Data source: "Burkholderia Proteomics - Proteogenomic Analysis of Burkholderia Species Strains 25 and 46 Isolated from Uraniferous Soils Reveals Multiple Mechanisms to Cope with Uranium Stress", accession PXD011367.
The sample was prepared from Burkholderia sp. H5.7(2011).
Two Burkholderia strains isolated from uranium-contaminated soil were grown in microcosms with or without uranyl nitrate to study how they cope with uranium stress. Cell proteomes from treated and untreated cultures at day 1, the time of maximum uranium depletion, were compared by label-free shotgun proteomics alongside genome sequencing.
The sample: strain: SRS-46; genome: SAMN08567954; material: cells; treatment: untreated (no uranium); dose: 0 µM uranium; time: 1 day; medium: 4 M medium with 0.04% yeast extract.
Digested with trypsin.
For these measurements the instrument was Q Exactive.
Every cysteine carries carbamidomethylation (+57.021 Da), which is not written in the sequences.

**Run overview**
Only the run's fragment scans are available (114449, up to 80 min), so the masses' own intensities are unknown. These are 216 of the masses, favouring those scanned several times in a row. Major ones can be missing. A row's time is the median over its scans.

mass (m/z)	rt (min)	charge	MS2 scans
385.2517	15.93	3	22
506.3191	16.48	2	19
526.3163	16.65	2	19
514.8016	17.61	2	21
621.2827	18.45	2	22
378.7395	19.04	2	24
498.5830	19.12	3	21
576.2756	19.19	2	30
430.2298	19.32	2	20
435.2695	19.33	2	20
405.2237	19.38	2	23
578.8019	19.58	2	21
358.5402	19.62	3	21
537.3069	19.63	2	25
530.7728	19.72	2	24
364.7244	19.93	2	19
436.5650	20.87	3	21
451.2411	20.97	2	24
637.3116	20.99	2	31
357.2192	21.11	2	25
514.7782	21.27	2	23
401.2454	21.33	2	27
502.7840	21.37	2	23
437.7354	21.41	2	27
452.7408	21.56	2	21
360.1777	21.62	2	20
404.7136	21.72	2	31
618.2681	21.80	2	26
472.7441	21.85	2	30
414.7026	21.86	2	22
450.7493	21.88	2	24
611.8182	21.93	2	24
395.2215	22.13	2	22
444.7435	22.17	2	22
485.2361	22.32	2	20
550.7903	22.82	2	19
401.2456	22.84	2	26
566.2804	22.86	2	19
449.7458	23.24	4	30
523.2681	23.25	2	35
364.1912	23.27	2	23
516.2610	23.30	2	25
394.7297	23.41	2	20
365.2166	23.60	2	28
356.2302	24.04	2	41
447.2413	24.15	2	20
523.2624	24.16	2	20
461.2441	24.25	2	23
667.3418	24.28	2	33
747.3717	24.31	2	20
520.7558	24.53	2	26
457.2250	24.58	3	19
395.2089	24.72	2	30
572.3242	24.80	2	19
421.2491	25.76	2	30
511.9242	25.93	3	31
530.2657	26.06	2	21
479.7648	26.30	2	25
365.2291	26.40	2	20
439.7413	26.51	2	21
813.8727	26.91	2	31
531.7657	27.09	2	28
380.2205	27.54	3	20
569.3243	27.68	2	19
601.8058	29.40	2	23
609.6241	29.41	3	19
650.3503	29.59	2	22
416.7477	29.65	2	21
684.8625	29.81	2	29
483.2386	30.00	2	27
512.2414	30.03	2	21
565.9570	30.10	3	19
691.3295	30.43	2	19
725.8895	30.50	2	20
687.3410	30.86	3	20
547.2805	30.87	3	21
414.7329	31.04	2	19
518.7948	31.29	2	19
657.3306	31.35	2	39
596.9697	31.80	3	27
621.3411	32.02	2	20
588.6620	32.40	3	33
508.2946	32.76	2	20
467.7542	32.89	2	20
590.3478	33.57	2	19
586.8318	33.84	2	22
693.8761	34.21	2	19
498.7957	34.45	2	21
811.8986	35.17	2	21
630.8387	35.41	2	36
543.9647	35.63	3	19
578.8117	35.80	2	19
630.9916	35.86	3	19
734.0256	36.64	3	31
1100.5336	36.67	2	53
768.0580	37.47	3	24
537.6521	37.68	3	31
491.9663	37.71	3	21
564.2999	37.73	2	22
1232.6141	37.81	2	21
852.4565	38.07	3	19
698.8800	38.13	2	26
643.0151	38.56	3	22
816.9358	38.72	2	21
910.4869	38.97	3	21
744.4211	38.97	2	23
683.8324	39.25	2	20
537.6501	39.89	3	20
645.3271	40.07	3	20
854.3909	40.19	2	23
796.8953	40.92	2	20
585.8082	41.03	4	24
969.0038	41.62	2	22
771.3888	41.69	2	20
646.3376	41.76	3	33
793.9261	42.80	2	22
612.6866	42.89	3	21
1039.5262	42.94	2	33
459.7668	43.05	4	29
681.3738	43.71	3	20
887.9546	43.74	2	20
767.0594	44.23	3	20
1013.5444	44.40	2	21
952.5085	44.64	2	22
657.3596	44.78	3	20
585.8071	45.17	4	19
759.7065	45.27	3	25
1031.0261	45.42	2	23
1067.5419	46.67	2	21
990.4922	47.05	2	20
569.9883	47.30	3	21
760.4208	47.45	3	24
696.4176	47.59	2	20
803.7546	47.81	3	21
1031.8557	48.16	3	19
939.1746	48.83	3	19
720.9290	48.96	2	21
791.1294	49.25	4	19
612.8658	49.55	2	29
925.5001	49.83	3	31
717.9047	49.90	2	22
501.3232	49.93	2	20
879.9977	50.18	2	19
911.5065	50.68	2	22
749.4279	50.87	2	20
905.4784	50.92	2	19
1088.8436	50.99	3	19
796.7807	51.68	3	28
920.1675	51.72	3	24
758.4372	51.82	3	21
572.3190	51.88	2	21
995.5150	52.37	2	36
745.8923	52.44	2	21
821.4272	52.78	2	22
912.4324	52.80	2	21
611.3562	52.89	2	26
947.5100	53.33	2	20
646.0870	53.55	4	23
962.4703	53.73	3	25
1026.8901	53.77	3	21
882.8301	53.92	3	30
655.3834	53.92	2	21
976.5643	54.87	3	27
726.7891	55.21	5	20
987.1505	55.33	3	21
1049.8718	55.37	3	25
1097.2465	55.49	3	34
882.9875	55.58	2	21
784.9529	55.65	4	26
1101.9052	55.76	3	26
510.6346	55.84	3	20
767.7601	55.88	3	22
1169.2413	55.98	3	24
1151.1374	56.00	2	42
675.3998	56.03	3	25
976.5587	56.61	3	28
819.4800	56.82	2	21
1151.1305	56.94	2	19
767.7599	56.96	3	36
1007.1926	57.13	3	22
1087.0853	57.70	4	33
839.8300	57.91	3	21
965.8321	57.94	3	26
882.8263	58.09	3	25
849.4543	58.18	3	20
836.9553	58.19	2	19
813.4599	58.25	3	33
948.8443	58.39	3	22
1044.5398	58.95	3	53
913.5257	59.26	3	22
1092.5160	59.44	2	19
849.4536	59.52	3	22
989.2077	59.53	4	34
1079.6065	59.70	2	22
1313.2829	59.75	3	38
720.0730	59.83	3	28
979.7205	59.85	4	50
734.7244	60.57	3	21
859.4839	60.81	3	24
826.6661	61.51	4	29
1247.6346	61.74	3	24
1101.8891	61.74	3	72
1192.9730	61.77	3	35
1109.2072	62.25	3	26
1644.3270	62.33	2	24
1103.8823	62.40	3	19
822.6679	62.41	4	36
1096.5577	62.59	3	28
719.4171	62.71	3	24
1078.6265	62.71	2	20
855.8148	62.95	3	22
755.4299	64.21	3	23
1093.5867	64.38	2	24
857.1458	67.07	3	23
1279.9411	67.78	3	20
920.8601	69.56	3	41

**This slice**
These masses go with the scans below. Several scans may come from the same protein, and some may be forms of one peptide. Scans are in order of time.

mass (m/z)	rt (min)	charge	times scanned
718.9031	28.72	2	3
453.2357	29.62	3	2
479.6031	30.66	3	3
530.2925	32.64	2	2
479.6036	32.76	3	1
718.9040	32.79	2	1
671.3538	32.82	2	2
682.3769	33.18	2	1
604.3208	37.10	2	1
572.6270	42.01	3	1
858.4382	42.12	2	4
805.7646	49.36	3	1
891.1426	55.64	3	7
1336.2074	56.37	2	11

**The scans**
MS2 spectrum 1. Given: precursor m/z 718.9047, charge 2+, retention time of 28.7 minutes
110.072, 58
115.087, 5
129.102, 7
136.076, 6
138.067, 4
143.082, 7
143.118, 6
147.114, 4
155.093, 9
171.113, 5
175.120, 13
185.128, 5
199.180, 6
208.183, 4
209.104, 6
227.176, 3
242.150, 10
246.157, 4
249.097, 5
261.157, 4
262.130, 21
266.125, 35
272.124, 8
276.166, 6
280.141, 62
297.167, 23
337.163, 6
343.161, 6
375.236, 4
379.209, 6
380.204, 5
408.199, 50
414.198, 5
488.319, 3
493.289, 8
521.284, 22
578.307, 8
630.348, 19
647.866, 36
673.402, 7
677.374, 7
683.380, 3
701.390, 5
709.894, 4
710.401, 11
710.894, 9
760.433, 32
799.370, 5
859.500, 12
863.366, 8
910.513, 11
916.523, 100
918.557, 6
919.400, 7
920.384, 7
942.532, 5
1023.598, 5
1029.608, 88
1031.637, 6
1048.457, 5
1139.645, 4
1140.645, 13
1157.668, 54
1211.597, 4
Ions assigned: 110.072 -> imm(H) | 115.087 -> a2 | 143.082 -> b2 | 143.118 -> internal LG-CO | 171.113 -> internal LG | 175.120 -> y1 | 185.128 -> internal AL | 209.104 -> internal AH | 242.150 -> internal QL | 262.130 -> b3-H2O | 266.125 -> internal HQ | 276.166 -> y2 | 280.141 -> b3 | 337.163 -> internal AHQ | 375.236 -> y3 | 379.209 -> internal HQL | 380.204 -> a4 | 408.199 -> b4 | 488.319 -> y4 | 493.289 -> a5 | 521.284 -> b5 | 578.307 -> b6 | 647.866 -> y12++ | 673.402 -> y6 | 677.374 -> b7 | 683.380 -> y13++ | 709.894 -> precursor-H2O++ | 760.433 -> y7 | 859.500 -> y8 | 916.523 -> y9 | 1029.608 -> y10 | 1139.645 -> y11-H2O | 1140.645 -> y11-NH3 | 1157.668 -> y11
Interpretation: AAHQLGVSNALVTR 99%
Source protein: LysR family transcriptional regulator (WJ33_09910, A0A103QP44, Burkholderia ubonensis)
Likely interfering peptide: AAEAALGAAHITVNK, 2+, precursor 718.90. Ions: 147.114 -> y1 | 261.157 -> y2 | 272.124 -> b3 | 343.161 -> b4 | 414.198 -> b5 | 910.513 -> y9 | 1023.598 -> y10

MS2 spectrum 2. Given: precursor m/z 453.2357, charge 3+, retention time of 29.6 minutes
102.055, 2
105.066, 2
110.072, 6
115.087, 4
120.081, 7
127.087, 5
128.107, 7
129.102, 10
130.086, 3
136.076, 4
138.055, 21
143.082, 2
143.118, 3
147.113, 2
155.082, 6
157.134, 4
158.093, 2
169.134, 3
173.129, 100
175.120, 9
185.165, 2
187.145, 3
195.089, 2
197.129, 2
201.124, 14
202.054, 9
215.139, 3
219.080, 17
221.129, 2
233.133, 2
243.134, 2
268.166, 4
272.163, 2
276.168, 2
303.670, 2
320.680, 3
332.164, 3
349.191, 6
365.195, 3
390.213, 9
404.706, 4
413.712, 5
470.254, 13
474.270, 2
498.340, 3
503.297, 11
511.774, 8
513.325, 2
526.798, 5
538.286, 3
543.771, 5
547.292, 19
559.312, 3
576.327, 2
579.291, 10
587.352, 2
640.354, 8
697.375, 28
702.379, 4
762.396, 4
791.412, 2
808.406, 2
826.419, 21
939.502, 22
Ions assigned: 102.055 -> imm(E) | 110.072 -> imm(H) | 158.093 -> y1-NH3 | 173.129 -> a2 | 175.120 -> y1 | 195.089 -> internal GH | 201.124 -> b2 | 215.139 -> internal LE-CO | 219.080 -> internal AM(ox) | 243.134 -> internal LE | 272.163 -> b3 | 276.168 -> y2 | 320.680 -> y5++ | 332.164 -> internal IAM(ox) | 349.191 -> y6++ | 365.195 -> internal HLN | 390.213 -> y3 | 404.706 -> y7-H2O++ | 413.712 -> y7++ | 470.254 -> y8++ | 503.297 -> y4 | 511.774 -> y9-CH4SO++ | 543.771 -> y9++ | 547.292 -> y10-CH4SO++ | 579.291 -> y10++ | 640.354 -> y5 | 697.375 -> y6 | 808.406 -> y7-H2O | 826.419 -> y7 | 939.502 -> y8
Interpretation: SIAM(ox)LEGHLNTR 99%
Source protein: LysR family transcriptional regulator (WJ33_09910, A0A103QP44, Burkholderia ubonensis)

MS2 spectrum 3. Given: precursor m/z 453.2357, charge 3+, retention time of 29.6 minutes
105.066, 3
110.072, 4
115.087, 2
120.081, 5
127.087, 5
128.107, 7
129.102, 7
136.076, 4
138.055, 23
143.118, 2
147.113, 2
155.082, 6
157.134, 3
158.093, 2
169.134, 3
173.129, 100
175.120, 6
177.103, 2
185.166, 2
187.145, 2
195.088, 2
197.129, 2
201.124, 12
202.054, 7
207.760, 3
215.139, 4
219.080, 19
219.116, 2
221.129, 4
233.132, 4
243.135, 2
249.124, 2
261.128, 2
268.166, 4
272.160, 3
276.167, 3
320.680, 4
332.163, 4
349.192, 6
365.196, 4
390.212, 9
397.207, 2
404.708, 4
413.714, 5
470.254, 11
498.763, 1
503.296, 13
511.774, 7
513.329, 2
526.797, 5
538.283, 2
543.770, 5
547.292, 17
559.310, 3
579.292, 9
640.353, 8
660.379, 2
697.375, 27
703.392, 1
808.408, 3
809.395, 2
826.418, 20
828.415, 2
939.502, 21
The same precursor as scan 2 and at about the same time. Shared peaks include that scan's y6, y6++, y7, y7++, y8, y8++, y9++ and y10++.
Ions assigned: 110.072 -> imm(H) | 158.093 -> y1-NH3 | 173.129 -> a2 | 175.120 -> y1 | 195.088 -> internal GH | 201.124 -> b2 | 215.139 -> internal LE-CO | 219.080 -> internal AM(ox) | 233.132 -> internal M(ox)L-CO | 243.135 -> internal LE | 261.128 -> internal M(ox)L | 272.160 -> b3 | 276.167 -> y2 | 320.680 -> y5++ | 332.163 -> internal IAM(ox) | 349.192 -> y6++ | 365.196 -> internal HLN | 390.212 -> y3 | 404.708 -> y7-H2O++ | 413.714 -> y7++ | 470.254 -> y8++ | 503.296 -> y4 | 511.774 -> y9-CH4SO++ | 543.770 -> y9++ | 547.292 -> y10-CH4SO++ | 579.292 -> y10++ | 640.353 -> y5 | 697.375 -> y6 | 808.408 -> y7-H2O | 809.395 -> y7-NH3 | 826.418 -> y7 | 939.502 -> y8
Interpretation: SIAM(ox)LEGHLNTR 99%
Source protein: LysR family transcriptional regulator (WJ33_09910, A0A103QP44, Burkholderia ubonensis)

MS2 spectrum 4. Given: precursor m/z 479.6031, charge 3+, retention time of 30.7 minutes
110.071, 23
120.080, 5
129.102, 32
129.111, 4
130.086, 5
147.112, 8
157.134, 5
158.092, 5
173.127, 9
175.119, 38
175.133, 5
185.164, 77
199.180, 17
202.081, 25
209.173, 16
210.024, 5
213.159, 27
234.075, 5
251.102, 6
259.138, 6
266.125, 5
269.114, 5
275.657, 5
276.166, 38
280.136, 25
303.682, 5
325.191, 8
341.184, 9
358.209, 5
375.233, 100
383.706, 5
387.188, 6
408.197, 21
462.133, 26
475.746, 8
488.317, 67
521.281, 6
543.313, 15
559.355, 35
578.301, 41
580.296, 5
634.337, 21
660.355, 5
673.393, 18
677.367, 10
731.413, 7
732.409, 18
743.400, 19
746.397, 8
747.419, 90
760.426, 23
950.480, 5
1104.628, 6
The same neutral mass as scan 1, in a different charge state, but 2 min later. The peaks in common include scan 1's b6, b7, y1, y2, y3, y4, y6 and y7.
Ions assigned: 110.071 -> imm(H) | 129.111 -> imm(R) | 158.092 -> y1-NH3 | 175.119 -> y1 | 185.164 -> internal LV-CO | 202.081 -> internal SN | 213.159 -> internal LV | 259.138 -> y2-NH3 | 266.125 -> internal HQ | 276.166 -> y2 | 280.136 -> b3 | 358.209 -> y3-NH3 | 375.233 -> y3 | 408.197 -> b4 | 488.317 -> y4 | 521.281 -> b5 | 559.355 -> y5 | 578.301 -> b6 | 673.393 -> y6 | 677.367 -> b7 | 743.400 -> y7-NH3 | 746.397 -> b8-H2O | 760.426 -> y7
Interpretation: AAHQLGVSNALVTR 99%
Source protein: LysR family transcriptional regulator (WJ33_09910, A0A103QP44, Burkholderia ubonensis)

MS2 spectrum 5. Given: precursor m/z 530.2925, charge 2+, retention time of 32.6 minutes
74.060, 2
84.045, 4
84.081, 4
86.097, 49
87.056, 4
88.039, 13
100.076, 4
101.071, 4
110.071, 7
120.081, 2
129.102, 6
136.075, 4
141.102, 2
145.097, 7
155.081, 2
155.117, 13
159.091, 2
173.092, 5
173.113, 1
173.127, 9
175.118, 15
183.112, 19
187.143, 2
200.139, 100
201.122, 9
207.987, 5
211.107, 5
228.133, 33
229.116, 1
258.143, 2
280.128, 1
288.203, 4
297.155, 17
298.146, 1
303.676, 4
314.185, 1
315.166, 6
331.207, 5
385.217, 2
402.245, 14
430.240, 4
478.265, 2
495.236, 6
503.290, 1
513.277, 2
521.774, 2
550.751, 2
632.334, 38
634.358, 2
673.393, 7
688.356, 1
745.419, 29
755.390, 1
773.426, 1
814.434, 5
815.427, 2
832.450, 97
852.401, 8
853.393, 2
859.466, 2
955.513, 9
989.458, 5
Ions assigned: 74.060 -> imm(T) | 84.045 -> imm(E-H2O) | 86.097 -> imm(L/I) | 87.056 -> a1 | 173.127 -> internal LS-CO | 175.118 -> y1 | 183.112 -> internal LS-H2O | 200.139 -> a2 | 201.122 -> internal LS | 211.107 -> b2-NH3 | 228.133 -> b2 | 297.155 -> b3-H2O | 314.185 -> y3-NH3 | 315.166 -> b3 | 331.207 -> y3 | 385.217 -> y4-NH3 | 402.245 -> y4 | 513.277 -> y5-H2O | 521.774 -> precursor-NH3++ | 632.334 -> y6 | 745.419 -> y7 | 814.434 -> y8-H2O | 815.427 -> y8-NH3 | 832.450 -> y8
Interpretation: NLSLTEAGVR 90%
Source protein: LysR family transcriptional regulator (WJ33_09910, A0A103QP44, Burkholderia ubonensis)

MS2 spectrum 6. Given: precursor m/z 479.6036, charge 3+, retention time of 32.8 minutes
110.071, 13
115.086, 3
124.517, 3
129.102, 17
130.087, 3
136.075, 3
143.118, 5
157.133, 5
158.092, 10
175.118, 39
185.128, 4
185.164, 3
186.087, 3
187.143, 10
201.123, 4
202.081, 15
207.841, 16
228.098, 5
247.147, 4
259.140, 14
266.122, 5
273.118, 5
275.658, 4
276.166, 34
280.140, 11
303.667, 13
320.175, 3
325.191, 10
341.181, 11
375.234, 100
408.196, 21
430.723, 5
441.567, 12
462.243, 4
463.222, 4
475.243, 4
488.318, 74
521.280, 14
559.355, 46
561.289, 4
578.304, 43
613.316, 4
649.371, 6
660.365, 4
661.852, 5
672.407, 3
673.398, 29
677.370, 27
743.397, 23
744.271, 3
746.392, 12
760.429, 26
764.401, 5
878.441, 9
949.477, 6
Same precursor as scan 4, but 2 min later. Recurring here: scan 4's b7, y1, y2, y3, y4, y5, y6 and y7.
Ions assigned: 110.071 -> imm(H) | 115.086 -> a2 | 157.133 -> internal AL-CO | 158.092 -> y1-NH3 | 175.118 -> y1 | 185.128 -> internal AL | 186.087 -> internal NA | 201.123 -> internal VT | 202.081 -> internal SN | 259.140 -> y2-NH3 | 266.122 -> internal HQ | 273.118 -> internal SNA | 276.166 -> y2 | 280.140 -> b3 | 375.234 -> y3 | 408.196 -> b4 | 430.723 -> b9-H2O++ | 475.243 -> b10++ | 488.318 -> y4 | 521.280 -> b5 | 559.355 -> y5 | 578.304 -> b6 | 649.371 -> a7 | 673.398 -> y6 | 677.370 -> b7 | 743.397 -> y7-NH3 | 746.392 -> b8-H2O | 760.429 -> y7 | 764.401 -> b8 | 878.441 -> b9 | 949.477 -> b10
Interpretation: AAHQLGVSNALVTR 99%
Source protein: LysR family transcriptional regulator (WJ33_09910, A0A103QP44, Burkholderia ubonensis)

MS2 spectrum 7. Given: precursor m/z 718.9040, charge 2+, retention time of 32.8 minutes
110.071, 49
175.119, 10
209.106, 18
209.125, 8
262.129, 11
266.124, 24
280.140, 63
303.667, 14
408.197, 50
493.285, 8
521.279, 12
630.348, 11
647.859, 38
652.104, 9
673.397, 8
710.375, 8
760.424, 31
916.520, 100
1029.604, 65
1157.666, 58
The same precursor as scan 1, but 4 min later. Shared peaks include that scan's b5, y1, y6, y7, y9, y10, y11 and y12++.
Ions assigned: 110.071 -> imm(H) | 175.119 -> y1 | 262.129 -> b3-H2O | 266.124 -> internal HQ | 280.140 -> b3 | 408.197 -> b4 | 493.285 -> a5 | 521.279 -> b5 | 647.859 -> y12++ | 673.397 -> y6 | 710.375 -> precursor-NH3++ | 760.424 -> y7 | 916.520 -> y9 | 1029.604 -> y10 | 1157.666 -> y11
Interpretation: AAHQLGVSNALVTR 99%
Source protein: LysR family transcriptional regulator (WJ33_09910, A0A103QP44, Burkholderia ubonensis)

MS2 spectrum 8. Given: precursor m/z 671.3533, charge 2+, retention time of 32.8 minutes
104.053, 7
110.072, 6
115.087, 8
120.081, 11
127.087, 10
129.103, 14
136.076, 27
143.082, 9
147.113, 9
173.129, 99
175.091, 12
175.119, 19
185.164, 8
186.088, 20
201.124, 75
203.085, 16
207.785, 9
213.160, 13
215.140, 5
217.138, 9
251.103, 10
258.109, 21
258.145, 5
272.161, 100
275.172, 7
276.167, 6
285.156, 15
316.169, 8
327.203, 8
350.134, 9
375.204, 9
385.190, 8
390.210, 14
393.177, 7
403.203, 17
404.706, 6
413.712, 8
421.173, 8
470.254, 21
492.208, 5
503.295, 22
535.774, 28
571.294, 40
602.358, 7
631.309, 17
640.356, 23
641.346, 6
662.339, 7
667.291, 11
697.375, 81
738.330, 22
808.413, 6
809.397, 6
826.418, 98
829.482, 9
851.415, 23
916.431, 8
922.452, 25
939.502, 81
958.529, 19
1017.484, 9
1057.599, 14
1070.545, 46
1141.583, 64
Against scan 2, the neutral mass is about 15.99 Da lighter. Recurring here: scan 2's y3, y4, y5, y6, y7, y7++, y8 and y8++. Shifted by that mass, divided by the ion's charge: that scan's y9++ to 535.774, y10++ to 571.294.
Ions assigned: 104.053 -> imm(M) | 110.072 -> imm(H) | 173.129 -> a2 | 175.091 -> internal AM-CO | 175.119 -> y1 | 201.124 -> b2 | 203.085 -> internal AM | 272.161 -> b3 | 276.167 -> y2 | 316.169 -> internal IAM | 375.204 -> a4 | 385.190 -> b4-H2O | 390.210 -> y3 | 403.203 -> b4 | 404.706 -> y7-H2O++ | 413.712 -> y7++ | 470.254 -> y8++ | 503.295 -> y4 | 535.774 -> y9++ | 571.294 -> y10++ | 640.356 -> y5 | 697.375 -> y6 | 808.413 -> y7-H2O | 809.397 -> y7-NH3 | 826.418 -> y7 | 939.502 -> y8 | 1070.545 -> y9 | 1141.583 -> y10
Interpretation: SIAMLEGHLNTR 99%
Source protein: LysR family transcriptional regulator (WJ33_09910, A0A103QP44, Burkholderia ubonensis)

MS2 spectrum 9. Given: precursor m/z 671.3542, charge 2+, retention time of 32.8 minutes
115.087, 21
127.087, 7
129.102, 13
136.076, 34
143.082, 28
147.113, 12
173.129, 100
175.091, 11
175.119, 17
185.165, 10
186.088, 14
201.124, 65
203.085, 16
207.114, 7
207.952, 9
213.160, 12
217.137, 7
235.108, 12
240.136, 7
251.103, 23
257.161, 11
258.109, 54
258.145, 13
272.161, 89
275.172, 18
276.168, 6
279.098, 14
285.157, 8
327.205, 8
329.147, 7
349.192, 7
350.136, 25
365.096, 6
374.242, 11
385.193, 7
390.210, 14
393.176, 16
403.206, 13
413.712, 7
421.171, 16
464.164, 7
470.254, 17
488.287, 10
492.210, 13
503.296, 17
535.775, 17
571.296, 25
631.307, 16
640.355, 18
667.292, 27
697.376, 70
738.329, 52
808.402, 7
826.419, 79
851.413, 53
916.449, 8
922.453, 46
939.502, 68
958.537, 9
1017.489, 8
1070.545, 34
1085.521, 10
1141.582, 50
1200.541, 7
The same precursor as scan 8 and at about the same time. Shared peaks include that scan's y7, y7++, y8, y8++, y9, y9++, y10 and y10++.
Ions assigned: 173.129 -> a2 | 175.091 -> internal AM-CO | 175.119 -> y1 | 201.124 -> b2 | 203.085 -> internal AM | 272.161 -> b3 | 276.168 -> y2 | 349.192 -> y6++ | 385.193 -> b4-H2O | 390.210 -> y3 | 403.206 -> b4 | 413.712 -> y7++ | 470.254 -> y8++ | 503.296 -> y4 | 535.775 -> y9++ | 571.296 -> y10++ | 640.355 -> y5 | 697.376 -> y6 | 808.402 -> y7-H2O | 826.419 -> y7 | 939.502 -> y8 | 1070.545 -> y9 | 1141.582 -> y10
Interpretation: SIAMLEGHLNTR 99%
Source protein: LysR family transcriptional regulator (WJ33_09910, A0A103QP44, Burkholderia ubonensis)

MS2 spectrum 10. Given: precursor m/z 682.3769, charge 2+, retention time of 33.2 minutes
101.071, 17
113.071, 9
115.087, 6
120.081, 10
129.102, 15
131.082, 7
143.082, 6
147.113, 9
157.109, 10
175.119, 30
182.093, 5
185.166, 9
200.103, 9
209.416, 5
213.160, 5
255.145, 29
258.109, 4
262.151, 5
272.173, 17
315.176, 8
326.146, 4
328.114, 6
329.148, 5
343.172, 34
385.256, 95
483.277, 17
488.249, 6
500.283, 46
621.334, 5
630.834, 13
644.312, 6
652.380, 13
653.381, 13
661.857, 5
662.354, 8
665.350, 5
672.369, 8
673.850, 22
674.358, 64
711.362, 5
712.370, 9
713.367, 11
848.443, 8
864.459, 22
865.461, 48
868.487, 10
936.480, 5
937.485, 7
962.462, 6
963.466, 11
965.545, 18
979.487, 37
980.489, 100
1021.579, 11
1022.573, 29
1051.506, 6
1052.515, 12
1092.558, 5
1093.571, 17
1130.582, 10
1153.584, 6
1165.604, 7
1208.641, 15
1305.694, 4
Ions assigned: 157.109 -> y1-H2O | 175.119 -> y1 | 255.145 -> y2-NH3 | 272.173 -> y2 | 315.176 -> a3 | 326.146 -> b3-NH3 | 328.114 -> internal PDD | 343.172 -> b3 | 385.256 -> y3 | 500.283 -> y4 | 652.380 -> b6 | 712.370 -> y6 | 864.459 -> b8 | 962.462 -> b9-NH3 | 979.487 -> b9 | 1021.579 -> y9
Interpretation: RGEPLVPDDLPR 99%
Source protein: LysR family transcriptional regulator (WJ33_09910, A0A103QP44, Burkholderia ubonensis)

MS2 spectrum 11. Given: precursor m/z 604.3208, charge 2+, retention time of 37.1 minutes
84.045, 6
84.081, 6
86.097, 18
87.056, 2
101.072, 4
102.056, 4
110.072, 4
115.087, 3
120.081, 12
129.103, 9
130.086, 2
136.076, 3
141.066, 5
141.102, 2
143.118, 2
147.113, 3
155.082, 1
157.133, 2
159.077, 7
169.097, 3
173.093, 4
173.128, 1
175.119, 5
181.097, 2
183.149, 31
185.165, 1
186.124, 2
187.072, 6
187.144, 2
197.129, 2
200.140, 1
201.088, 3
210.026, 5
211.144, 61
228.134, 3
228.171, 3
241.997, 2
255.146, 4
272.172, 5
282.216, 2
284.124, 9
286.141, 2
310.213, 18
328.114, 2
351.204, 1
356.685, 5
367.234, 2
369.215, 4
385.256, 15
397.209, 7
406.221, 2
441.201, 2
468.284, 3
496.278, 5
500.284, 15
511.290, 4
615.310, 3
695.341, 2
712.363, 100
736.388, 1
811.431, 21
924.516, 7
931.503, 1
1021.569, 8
Relative to scan 10, this peptide measures about 156.11 Da lighter. Shared peaks include that scan's y1, y2, y3, y4, y6 and y9. Moved by the same mass: that scan's b6 to 496.278 (b5 here).
Ions assigned: 84.045 -> imm(E-H2O) | 86.097 -> imm(L/I) | 102.056 -> imm(E) | 159.077 -> a2 | 175.119 -> y1 | 183.149 -> internal PL-CO | 187.072 -> b2 | 197.129 -> internal VP | 211.144 -> internal PL | 255.146 -> y2-NH3 | 272.172 -> y2 | 284.124 -> b3 | 310.213 -> internal PLV | 328.114 -> internal PDD | 356.685 -> y6++ | 369.215 -> a4 | 385.256 -> y3 | 397.209 -> b4 | 406.221 -> y7++ | 441.201 -> internal PDDL | 468.284 -> a5 | 496.278 -> b5 | 500.284 -> y4 | 511.290 -> y9++ | 615.310 -> y5 | 695.341 -> y6-NH3 | 712.363 -> y6 | 811.431 -> y7 | 924.516 -> y8 | 1021.569 -> y9
Interpretation: GEPLVPDDLPR 99%
Source protein: LysR family transcriptional regulator (WJ33_09910, A0A103QP44, Burkholderia ubonensis)

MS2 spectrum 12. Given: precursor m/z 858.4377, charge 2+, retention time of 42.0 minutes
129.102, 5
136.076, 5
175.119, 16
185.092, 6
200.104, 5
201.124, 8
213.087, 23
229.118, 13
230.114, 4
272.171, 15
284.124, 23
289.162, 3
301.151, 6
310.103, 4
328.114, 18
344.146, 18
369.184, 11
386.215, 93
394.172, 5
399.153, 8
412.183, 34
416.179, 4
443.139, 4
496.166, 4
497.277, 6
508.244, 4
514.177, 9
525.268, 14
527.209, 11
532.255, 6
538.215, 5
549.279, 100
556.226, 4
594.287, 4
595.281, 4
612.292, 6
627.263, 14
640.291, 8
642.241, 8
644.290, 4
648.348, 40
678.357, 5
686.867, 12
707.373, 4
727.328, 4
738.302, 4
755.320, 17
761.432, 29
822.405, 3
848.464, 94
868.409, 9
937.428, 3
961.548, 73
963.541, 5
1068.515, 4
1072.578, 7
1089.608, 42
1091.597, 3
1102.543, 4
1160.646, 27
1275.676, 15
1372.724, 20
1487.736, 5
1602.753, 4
Ions assigned: 136.076 -> imm(Y) | 175.119 -> y1 | 185.092 -> internal DP-CO | 200.104 -> internal AQ | 201.124 -> a2 | 213.087 -> internal DP | 229.118 -> b2 | 284.124 -> internal PDA | 289.162 -> y2 | 328.114 -> internal DDP | 344.146 -> b3 | 369.184 -> y3-NH3 | 386.215 -> y3 | 399.153 -> internal DPDA | 412.183 -> internal PDAQ | 443.139 -> internal DDPD | 525.268 -> internal PDAQL | 532.255 -> y4-NH3 | 538.215 -> b5-H2O | 549.279 -> y4 | 556.226 -> b5 | 627.263 -> b6 | 648.348 -> y5 | 678.357 -> y12-NH3++ | 686.867 -> y12++ | 727.328 -> a7 | 738.302 -> b7-NH3 | 755.320 -> b7 | 761.432 -> y6 | 848.464 -> y7 | 868.409 -> b8 | 937.428 -> b9-H2O | 961.548 -> y8 | 1068.515 -> b10 | 1072.578 -> y9-NH3 | 1089.608 -> y9 | 1160.646 -> y10 | 1275.676 -> y11 | 1372.724 -> y12
Interpretation: IDDPDAQLSLVYPNR 99%
Source protein: LysR family transcriptional regulator (WJ33_09910, A0A103QP44, Burkholderia ubonensis)

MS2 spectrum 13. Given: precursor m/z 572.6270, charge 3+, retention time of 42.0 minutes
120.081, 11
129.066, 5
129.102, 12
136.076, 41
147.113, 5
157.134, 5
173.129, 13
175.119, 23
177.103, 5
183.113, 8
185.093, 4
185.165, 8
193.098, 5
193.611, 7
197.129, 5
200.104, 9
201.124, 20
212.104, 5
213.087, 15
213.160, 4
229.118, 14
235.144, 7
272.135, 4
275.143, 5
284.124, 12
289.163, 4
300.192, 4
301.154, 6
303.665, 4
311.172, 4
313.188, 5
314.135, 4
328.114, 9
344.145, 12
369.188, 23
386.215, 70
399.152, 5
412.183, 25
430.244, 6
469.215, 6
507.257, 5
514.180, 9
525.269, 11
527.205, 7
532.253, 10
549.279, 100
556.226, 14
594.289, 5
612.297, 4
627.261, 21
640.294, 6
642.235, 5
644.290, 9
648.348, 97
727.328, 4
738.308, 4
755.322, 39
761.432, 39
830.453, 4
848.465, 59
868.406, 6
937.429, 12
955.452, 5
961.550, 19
Same neutral mass as scan 12, in a different charge state and at about the same time. The peaks in common include that scan's y1, y2, y3, y4, y5, y6, y7 and y8.
Ions assigned: 136.076 -> imm(Y) | 175.119 -> y1 | 185.093 -> internal DP-CO | 185.165 -> internal LV-CO | 193.611 -> y3++ | 200.104 -> internal AQ | 201.124 -> a2 | 212.104 -> internal PN | 213.087 -> internal DP | 213.160 -> internal LV | 229.118 -> b2 | 272.135 -> y2-NH3 | 275.143 -> y4++ | 284.124 -> internal PDA | 289.163 -> y2 | 300.192 -> internal SLV | 313.188 -> internal AQL | 328.114 -> internal DDP | 344.145 -> b3 | 369.188 -> y3-NH3 | 386.215 -> y3 | 399.152 -> internal DPDA | 412.183 -> internal PDAQ | 525.269 -> internal PDAQL | 532.253 -> y4-NH3 | 549.279 -> y4 | 556.226 -> b5 | 612.297 -> internal PDAQLS | 627.261 -> b6 | 648.348 -> y5 | 727.328 -> a7 | 755.322 -> b7 | 761.432 -> y6 | 830.453 -> y7-H2O | 848.465 -> y7 | 868.406 -> b8 | 937.429 -> b9-H2O | 961.550 -> y8
Interpretation: IDDPDAQLSLVYPNR 99%
Source protein: LysR family transcriptional regulator (WJ33_09910, A0A103QP44, Burkholderia ubonensis)

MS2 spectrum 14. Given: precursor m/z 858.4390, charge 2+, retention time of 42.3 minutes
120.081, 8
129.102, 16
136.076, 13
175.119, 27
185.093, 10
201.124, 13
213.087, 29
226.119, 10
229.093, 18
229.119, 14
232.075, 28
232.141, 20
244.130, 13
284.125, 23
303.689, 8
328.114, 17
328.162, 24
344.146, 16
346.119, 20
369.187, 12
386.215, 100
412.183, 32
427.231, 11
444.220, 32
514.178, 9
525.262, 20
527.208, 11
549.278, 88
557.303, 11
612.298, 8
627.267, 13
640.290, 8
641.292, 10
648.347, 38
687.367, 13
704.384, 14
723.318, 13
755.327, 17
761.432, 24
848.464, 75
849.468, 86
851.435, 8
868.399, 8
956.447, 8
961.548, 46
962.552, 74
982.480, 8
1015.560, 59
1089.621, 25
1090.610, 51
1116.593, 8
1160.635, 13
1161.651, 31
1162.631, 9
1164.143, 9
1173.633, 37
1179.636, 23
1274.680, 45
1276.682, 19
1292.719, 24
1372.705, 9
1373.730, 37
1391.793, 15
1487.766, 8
The same precursor as scan 12 and at about the same time. Recurring here: that scan's y3, y4, y5, y6, y7, y8, y9 and y10.
Ions assigned: 136.076 -> imm(Y) | 175.119 -> y1 | 201.124 -> a2 | 229.119 -> b2 | 284.125 -> internal PDA | 328.114 -> internal DDP | 344.146 -> b3 | 369.187 -> y3-NH3 | 386.215 -> y3 | 412.183 -> internal PDAQ | 549.278 -> y4 | 612.298 -> internal PDAQLS | 627.267 -> b6 | 648.347 -> y5 | 755.327 -> b7 | 761.432 -> y6 | 848.464 -> y7 | 868.399 -> b8 | 961.548 -> y8 | 1089.621 -> y9 | 1160.635 -> y10 | 1487.766 -> y13
Interpretation: IDDPDAQLSLVYPNR 99%
Source protein: LysR family transcriptional regulator (WJ33_09910, A0A103QP44, Burkholderia ubonensis)

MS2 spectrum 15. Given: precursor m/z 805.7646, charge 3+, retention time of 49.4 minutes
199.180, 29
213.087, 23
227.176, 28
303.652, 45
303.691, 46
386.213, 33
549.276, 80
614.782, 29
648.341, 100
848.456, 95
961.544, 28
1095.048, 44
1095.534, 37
Against scan 14, this peptide measures about 699.41 Da heavier. The peaks in common include that scan's y3, y4, y5, y7 and y8.
Ions assigned: 199.180 -> a2 | 213.087 -> internal DP | 227.176 -> b2 | 386.213 -> y3 | 549.276 -> y4 | 648.341 -> y5 | 848.456 -> y7 | 961.544 -> y8 | 1095.048 -> y19++
Interpretation: LLPGYRIDDPDAQLSLVYPNR 90%
Source protein: LysR family transcriptional regulator (WJ33_09910, A0A103QP44, Burkholderia ubonensis)

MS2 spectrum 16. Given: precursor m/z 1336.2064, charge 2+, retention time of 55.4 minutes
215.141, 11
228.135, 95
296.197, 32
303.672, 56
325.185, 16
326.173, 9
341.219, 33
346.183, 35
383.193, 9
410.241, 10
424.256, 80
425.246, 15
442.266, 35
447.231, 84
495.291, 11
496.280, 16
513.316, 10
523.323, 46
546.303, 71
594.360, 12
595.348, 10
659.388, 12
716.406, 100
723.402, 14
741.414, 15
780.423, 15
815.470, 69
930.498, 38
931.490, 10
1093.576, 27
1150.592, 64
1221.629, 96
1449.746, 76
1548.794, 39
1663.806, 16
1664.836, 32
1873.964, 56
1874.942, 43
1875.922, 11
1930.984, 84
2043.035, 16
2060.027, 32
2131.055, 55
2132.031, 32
Ions assigned: 215.141 -> internal LT | 228.135 -> b2 | 326.173 -> internal PLD | 341.219 -> b3 | 346.183 -> y3 | 383.193 -> internal GPLD | 424.256 -> b4-H2O | 425.246 -> b4-NH3 | 442.266 -> b4 | 447.231 -> y4 | 523.323 -> b5-H2O | 546.303 -> y5 | 594.360 -> b6-H2O | 595.348 -> b6-NH3 | 659.388 -> y6 | 716.406 -> y7 | 723.402 -> b7-H2O | 741.414 -> b7 | 780.423 -> b8-H2O | 815.470 -> y8 | 930.498 -> y9 | 1093.576 -> y10 | 1150.592 -> y11 | 1221.629 -> y12 | 1449.746 -> y14 | 1548.794 -> y15 | 1663.806 -> y16 | 1873.964 -> y18 | 1930.984 -> y19 | 2043.035 -> y20-NH3 | 2060.027 -> y20 | 2131.055 -> y21
Interpretation: VQLTVAEGPLDVLDAGYDVGIVTGNR 99%
Source protein: LysR family transcriptional regulator (WJ33_09910, A0A103QP44, Burkholderia ubonensis)

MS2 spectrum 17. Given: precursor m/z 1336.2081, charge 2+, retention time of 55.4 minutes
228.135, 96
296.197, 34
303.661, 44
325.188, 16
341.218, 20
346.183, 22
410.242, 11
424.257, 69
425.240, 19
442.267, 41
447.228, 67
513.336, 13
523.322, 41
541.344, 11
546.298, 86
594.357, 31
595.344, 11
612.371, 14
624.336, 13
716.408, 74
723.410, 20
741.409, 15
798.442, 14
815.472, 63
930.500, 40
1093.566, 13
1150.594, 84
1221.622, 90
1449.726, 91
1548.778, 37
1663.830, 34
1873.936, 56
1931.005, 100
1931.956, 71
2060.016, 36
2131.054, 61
The same precursor as scan 16 and at about the same time. Shared peaks include scan 16's y12, y14, y15, y16, y18, y19, y20 and y21.
Ions assigned: 228.135 -> b2 | 341.218 -> b3 | 346.183 -> y3 | 424.257 -> b4-H2O | 425.240 -> b4-NH3 | 442.267 -> b4 | 447.228 -> y4 | 513.336 -> a5 | 523.322 -> b5-H2O | 541.344 -> b5 | 546.298 -> y5 | 594.357 -> b6-H2O | 595.344 -> b6-NH3 | 612.371 -> b6 | 716.408 -> y7 | 723.410 -> b7-H2O | 741.409 -> b7 | 798.442 -> b8 | 815.472 -> y8 | 930.500 -> y9 | 1093.566 -> y10 | 1150.594 -> y11 | 1221.622 -> y12 | 1449.726 -> y14 | 1548.778 -> y15 | 1663.830 -> y16 | 1873.936 -> y18 | 1931.005 -> y19 | 2060.016 -> y20 | 2131.054 -> y21
Interpretation: VQLTVAEGPLDVLDAGYDVGIVTGNR 99%
Source protein: LysR family transcriptional regulator (WJ33_09910, A0A103QP44, Burkholderia ubonensis)

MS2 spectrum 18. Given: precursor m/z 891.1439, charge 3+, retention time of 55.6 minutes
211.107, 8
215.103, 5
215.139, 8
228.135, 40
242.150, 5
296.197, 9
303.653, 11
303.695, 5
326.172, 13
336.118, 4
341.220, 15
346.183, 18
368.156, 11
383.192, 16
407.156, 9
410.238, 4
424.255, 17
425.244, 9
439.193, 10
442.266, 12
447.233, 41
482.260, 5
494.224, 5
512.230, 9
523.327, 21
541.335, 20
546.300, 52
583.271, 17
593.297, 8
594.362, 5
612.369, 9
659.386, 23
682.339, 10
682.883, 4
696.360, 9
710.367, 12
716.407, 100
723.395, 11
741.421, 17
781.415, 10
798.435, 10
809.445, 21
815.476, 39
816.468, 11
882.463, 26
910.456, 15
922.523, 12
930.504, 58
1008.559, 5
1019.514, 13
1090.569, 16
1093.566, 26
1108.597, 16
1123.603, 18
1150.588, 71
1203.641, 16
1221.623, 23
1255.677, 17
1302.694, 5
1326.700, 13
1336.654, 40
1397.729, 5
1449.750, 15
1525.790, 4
Same neutral mass as scan 17, at another charge and at about the same time. The peaks in common include that scan's y5, y7, y8, y9, y10, y11, y12 and y14.
Ions assigned: 211.107 -> b2-NH3 | 215.103 -> internal DV | 215.139 -> internal LT | 228.135 -> b2 | 242.150 -> internal QL | 326.172 -> internal PLD | 336.118 -> internal GYD | 341.220 -> b3 | 346.183 -> y3 | 383.192 -> internal GPLD | 407.156 -> internal DAGY | 424.255 -> b4-H2O | 425.244 -> b4-NH3 | 442.266 -> b4 | 447.233 -> y4 | 523.327 -> b5-H2O | 541.335 -> b5 | 546.300 -> y5 | 594.362 -> b6-H2O | 612.369 -> b6 | 659.386 -> y6 | 716.407 -> y7 | 741.421 -> b7 | 781.415 -> b8-NH3 | 798.435 -> b8 | 815.476 -> y8 | 930.504 -> y9 | 1093.566 -> y10 | 1123.603 -> b11 | 1150.588 -> y11 | 1221.623 -> y12 | 1336.654 -> y13 | 1449.750 -> y14
Interpretation: VQLTVAEGPLDVLDAGYDVGIVTGNR 99%
Source protein: LysR family transcriptional regulator (WJ33_09910, A0A103QP44, Burkholderia ubonensis)

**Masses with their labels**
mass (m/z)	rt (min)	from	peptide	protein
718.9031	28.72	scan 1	AAHQLGVSNALVTR	LysR family transcriptional regulator (A0A103QP44)
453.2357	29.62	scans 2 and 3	SIAM(ox)LEGHLNTR	LysR family transcriptional regulator (A0A103QP44)
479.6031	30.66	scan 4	AAHQLGVSNALVTR	LysR family transcriptional regulator (A0A103QP44)
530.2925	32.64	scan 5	NLSLTEAGVR	LysR family transcriptional regulator (A0A103QP44)
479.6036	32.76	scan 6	AAHQLGVSNALVTR	LysR family transcriptional regulator (A0A103QP44)
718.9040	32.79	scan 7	AAHQLGVSNALVTR	LysR family transcriptional regulator (A0A103QP44)
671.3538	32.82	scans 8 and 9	SIAMLEGHLNTR	LysR family transcriptional regulator (A0A103QP44)
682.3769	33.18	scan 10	RGEPLVPDDLPR	LysR family transcriptional regulator (A0A103QP44)
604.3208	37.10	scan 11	GEPLVPDDLPR	LysR family transcriptional regulator (A0A103QP44)
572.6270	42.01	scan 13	IDDPDAQLSLVYPNR	LysR family transcriptional regulator (A0A103QP44)
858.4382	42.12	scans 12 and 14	IDDPDAQLSLVYPNR	LysR family transcriptional regulator (A0A103QP44)
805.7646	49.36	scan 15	LLPGYRIDDPDAQLSLVYPNR	LysR family transcriptional regulator (A0A103QP44)
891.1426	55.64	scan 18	VQLTVAEGPLDVLDAGYDVGIVTGNR	LysR family transcriptional regulator (A0A103QP44)
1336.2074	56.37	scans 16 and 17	VQLTVAEGPLDVLDAGYDVGIVTGNR	LysR family transcriptional regulator (A0A103QP44)

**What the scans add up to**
- Scans 1, 2, 3, 4, 5, 6, 7, 8, 9, 10, 11, 12, 13, 14, 15, 16, 17 and 18: 8 peptides of LysR family transcriptional regulator (WJ33_09910, A0A103QP44, Burkholderia ubonensis). These scans cover residues 22-47, 55-64, 123-148, 177-188 and 259-279 of its 327 residues.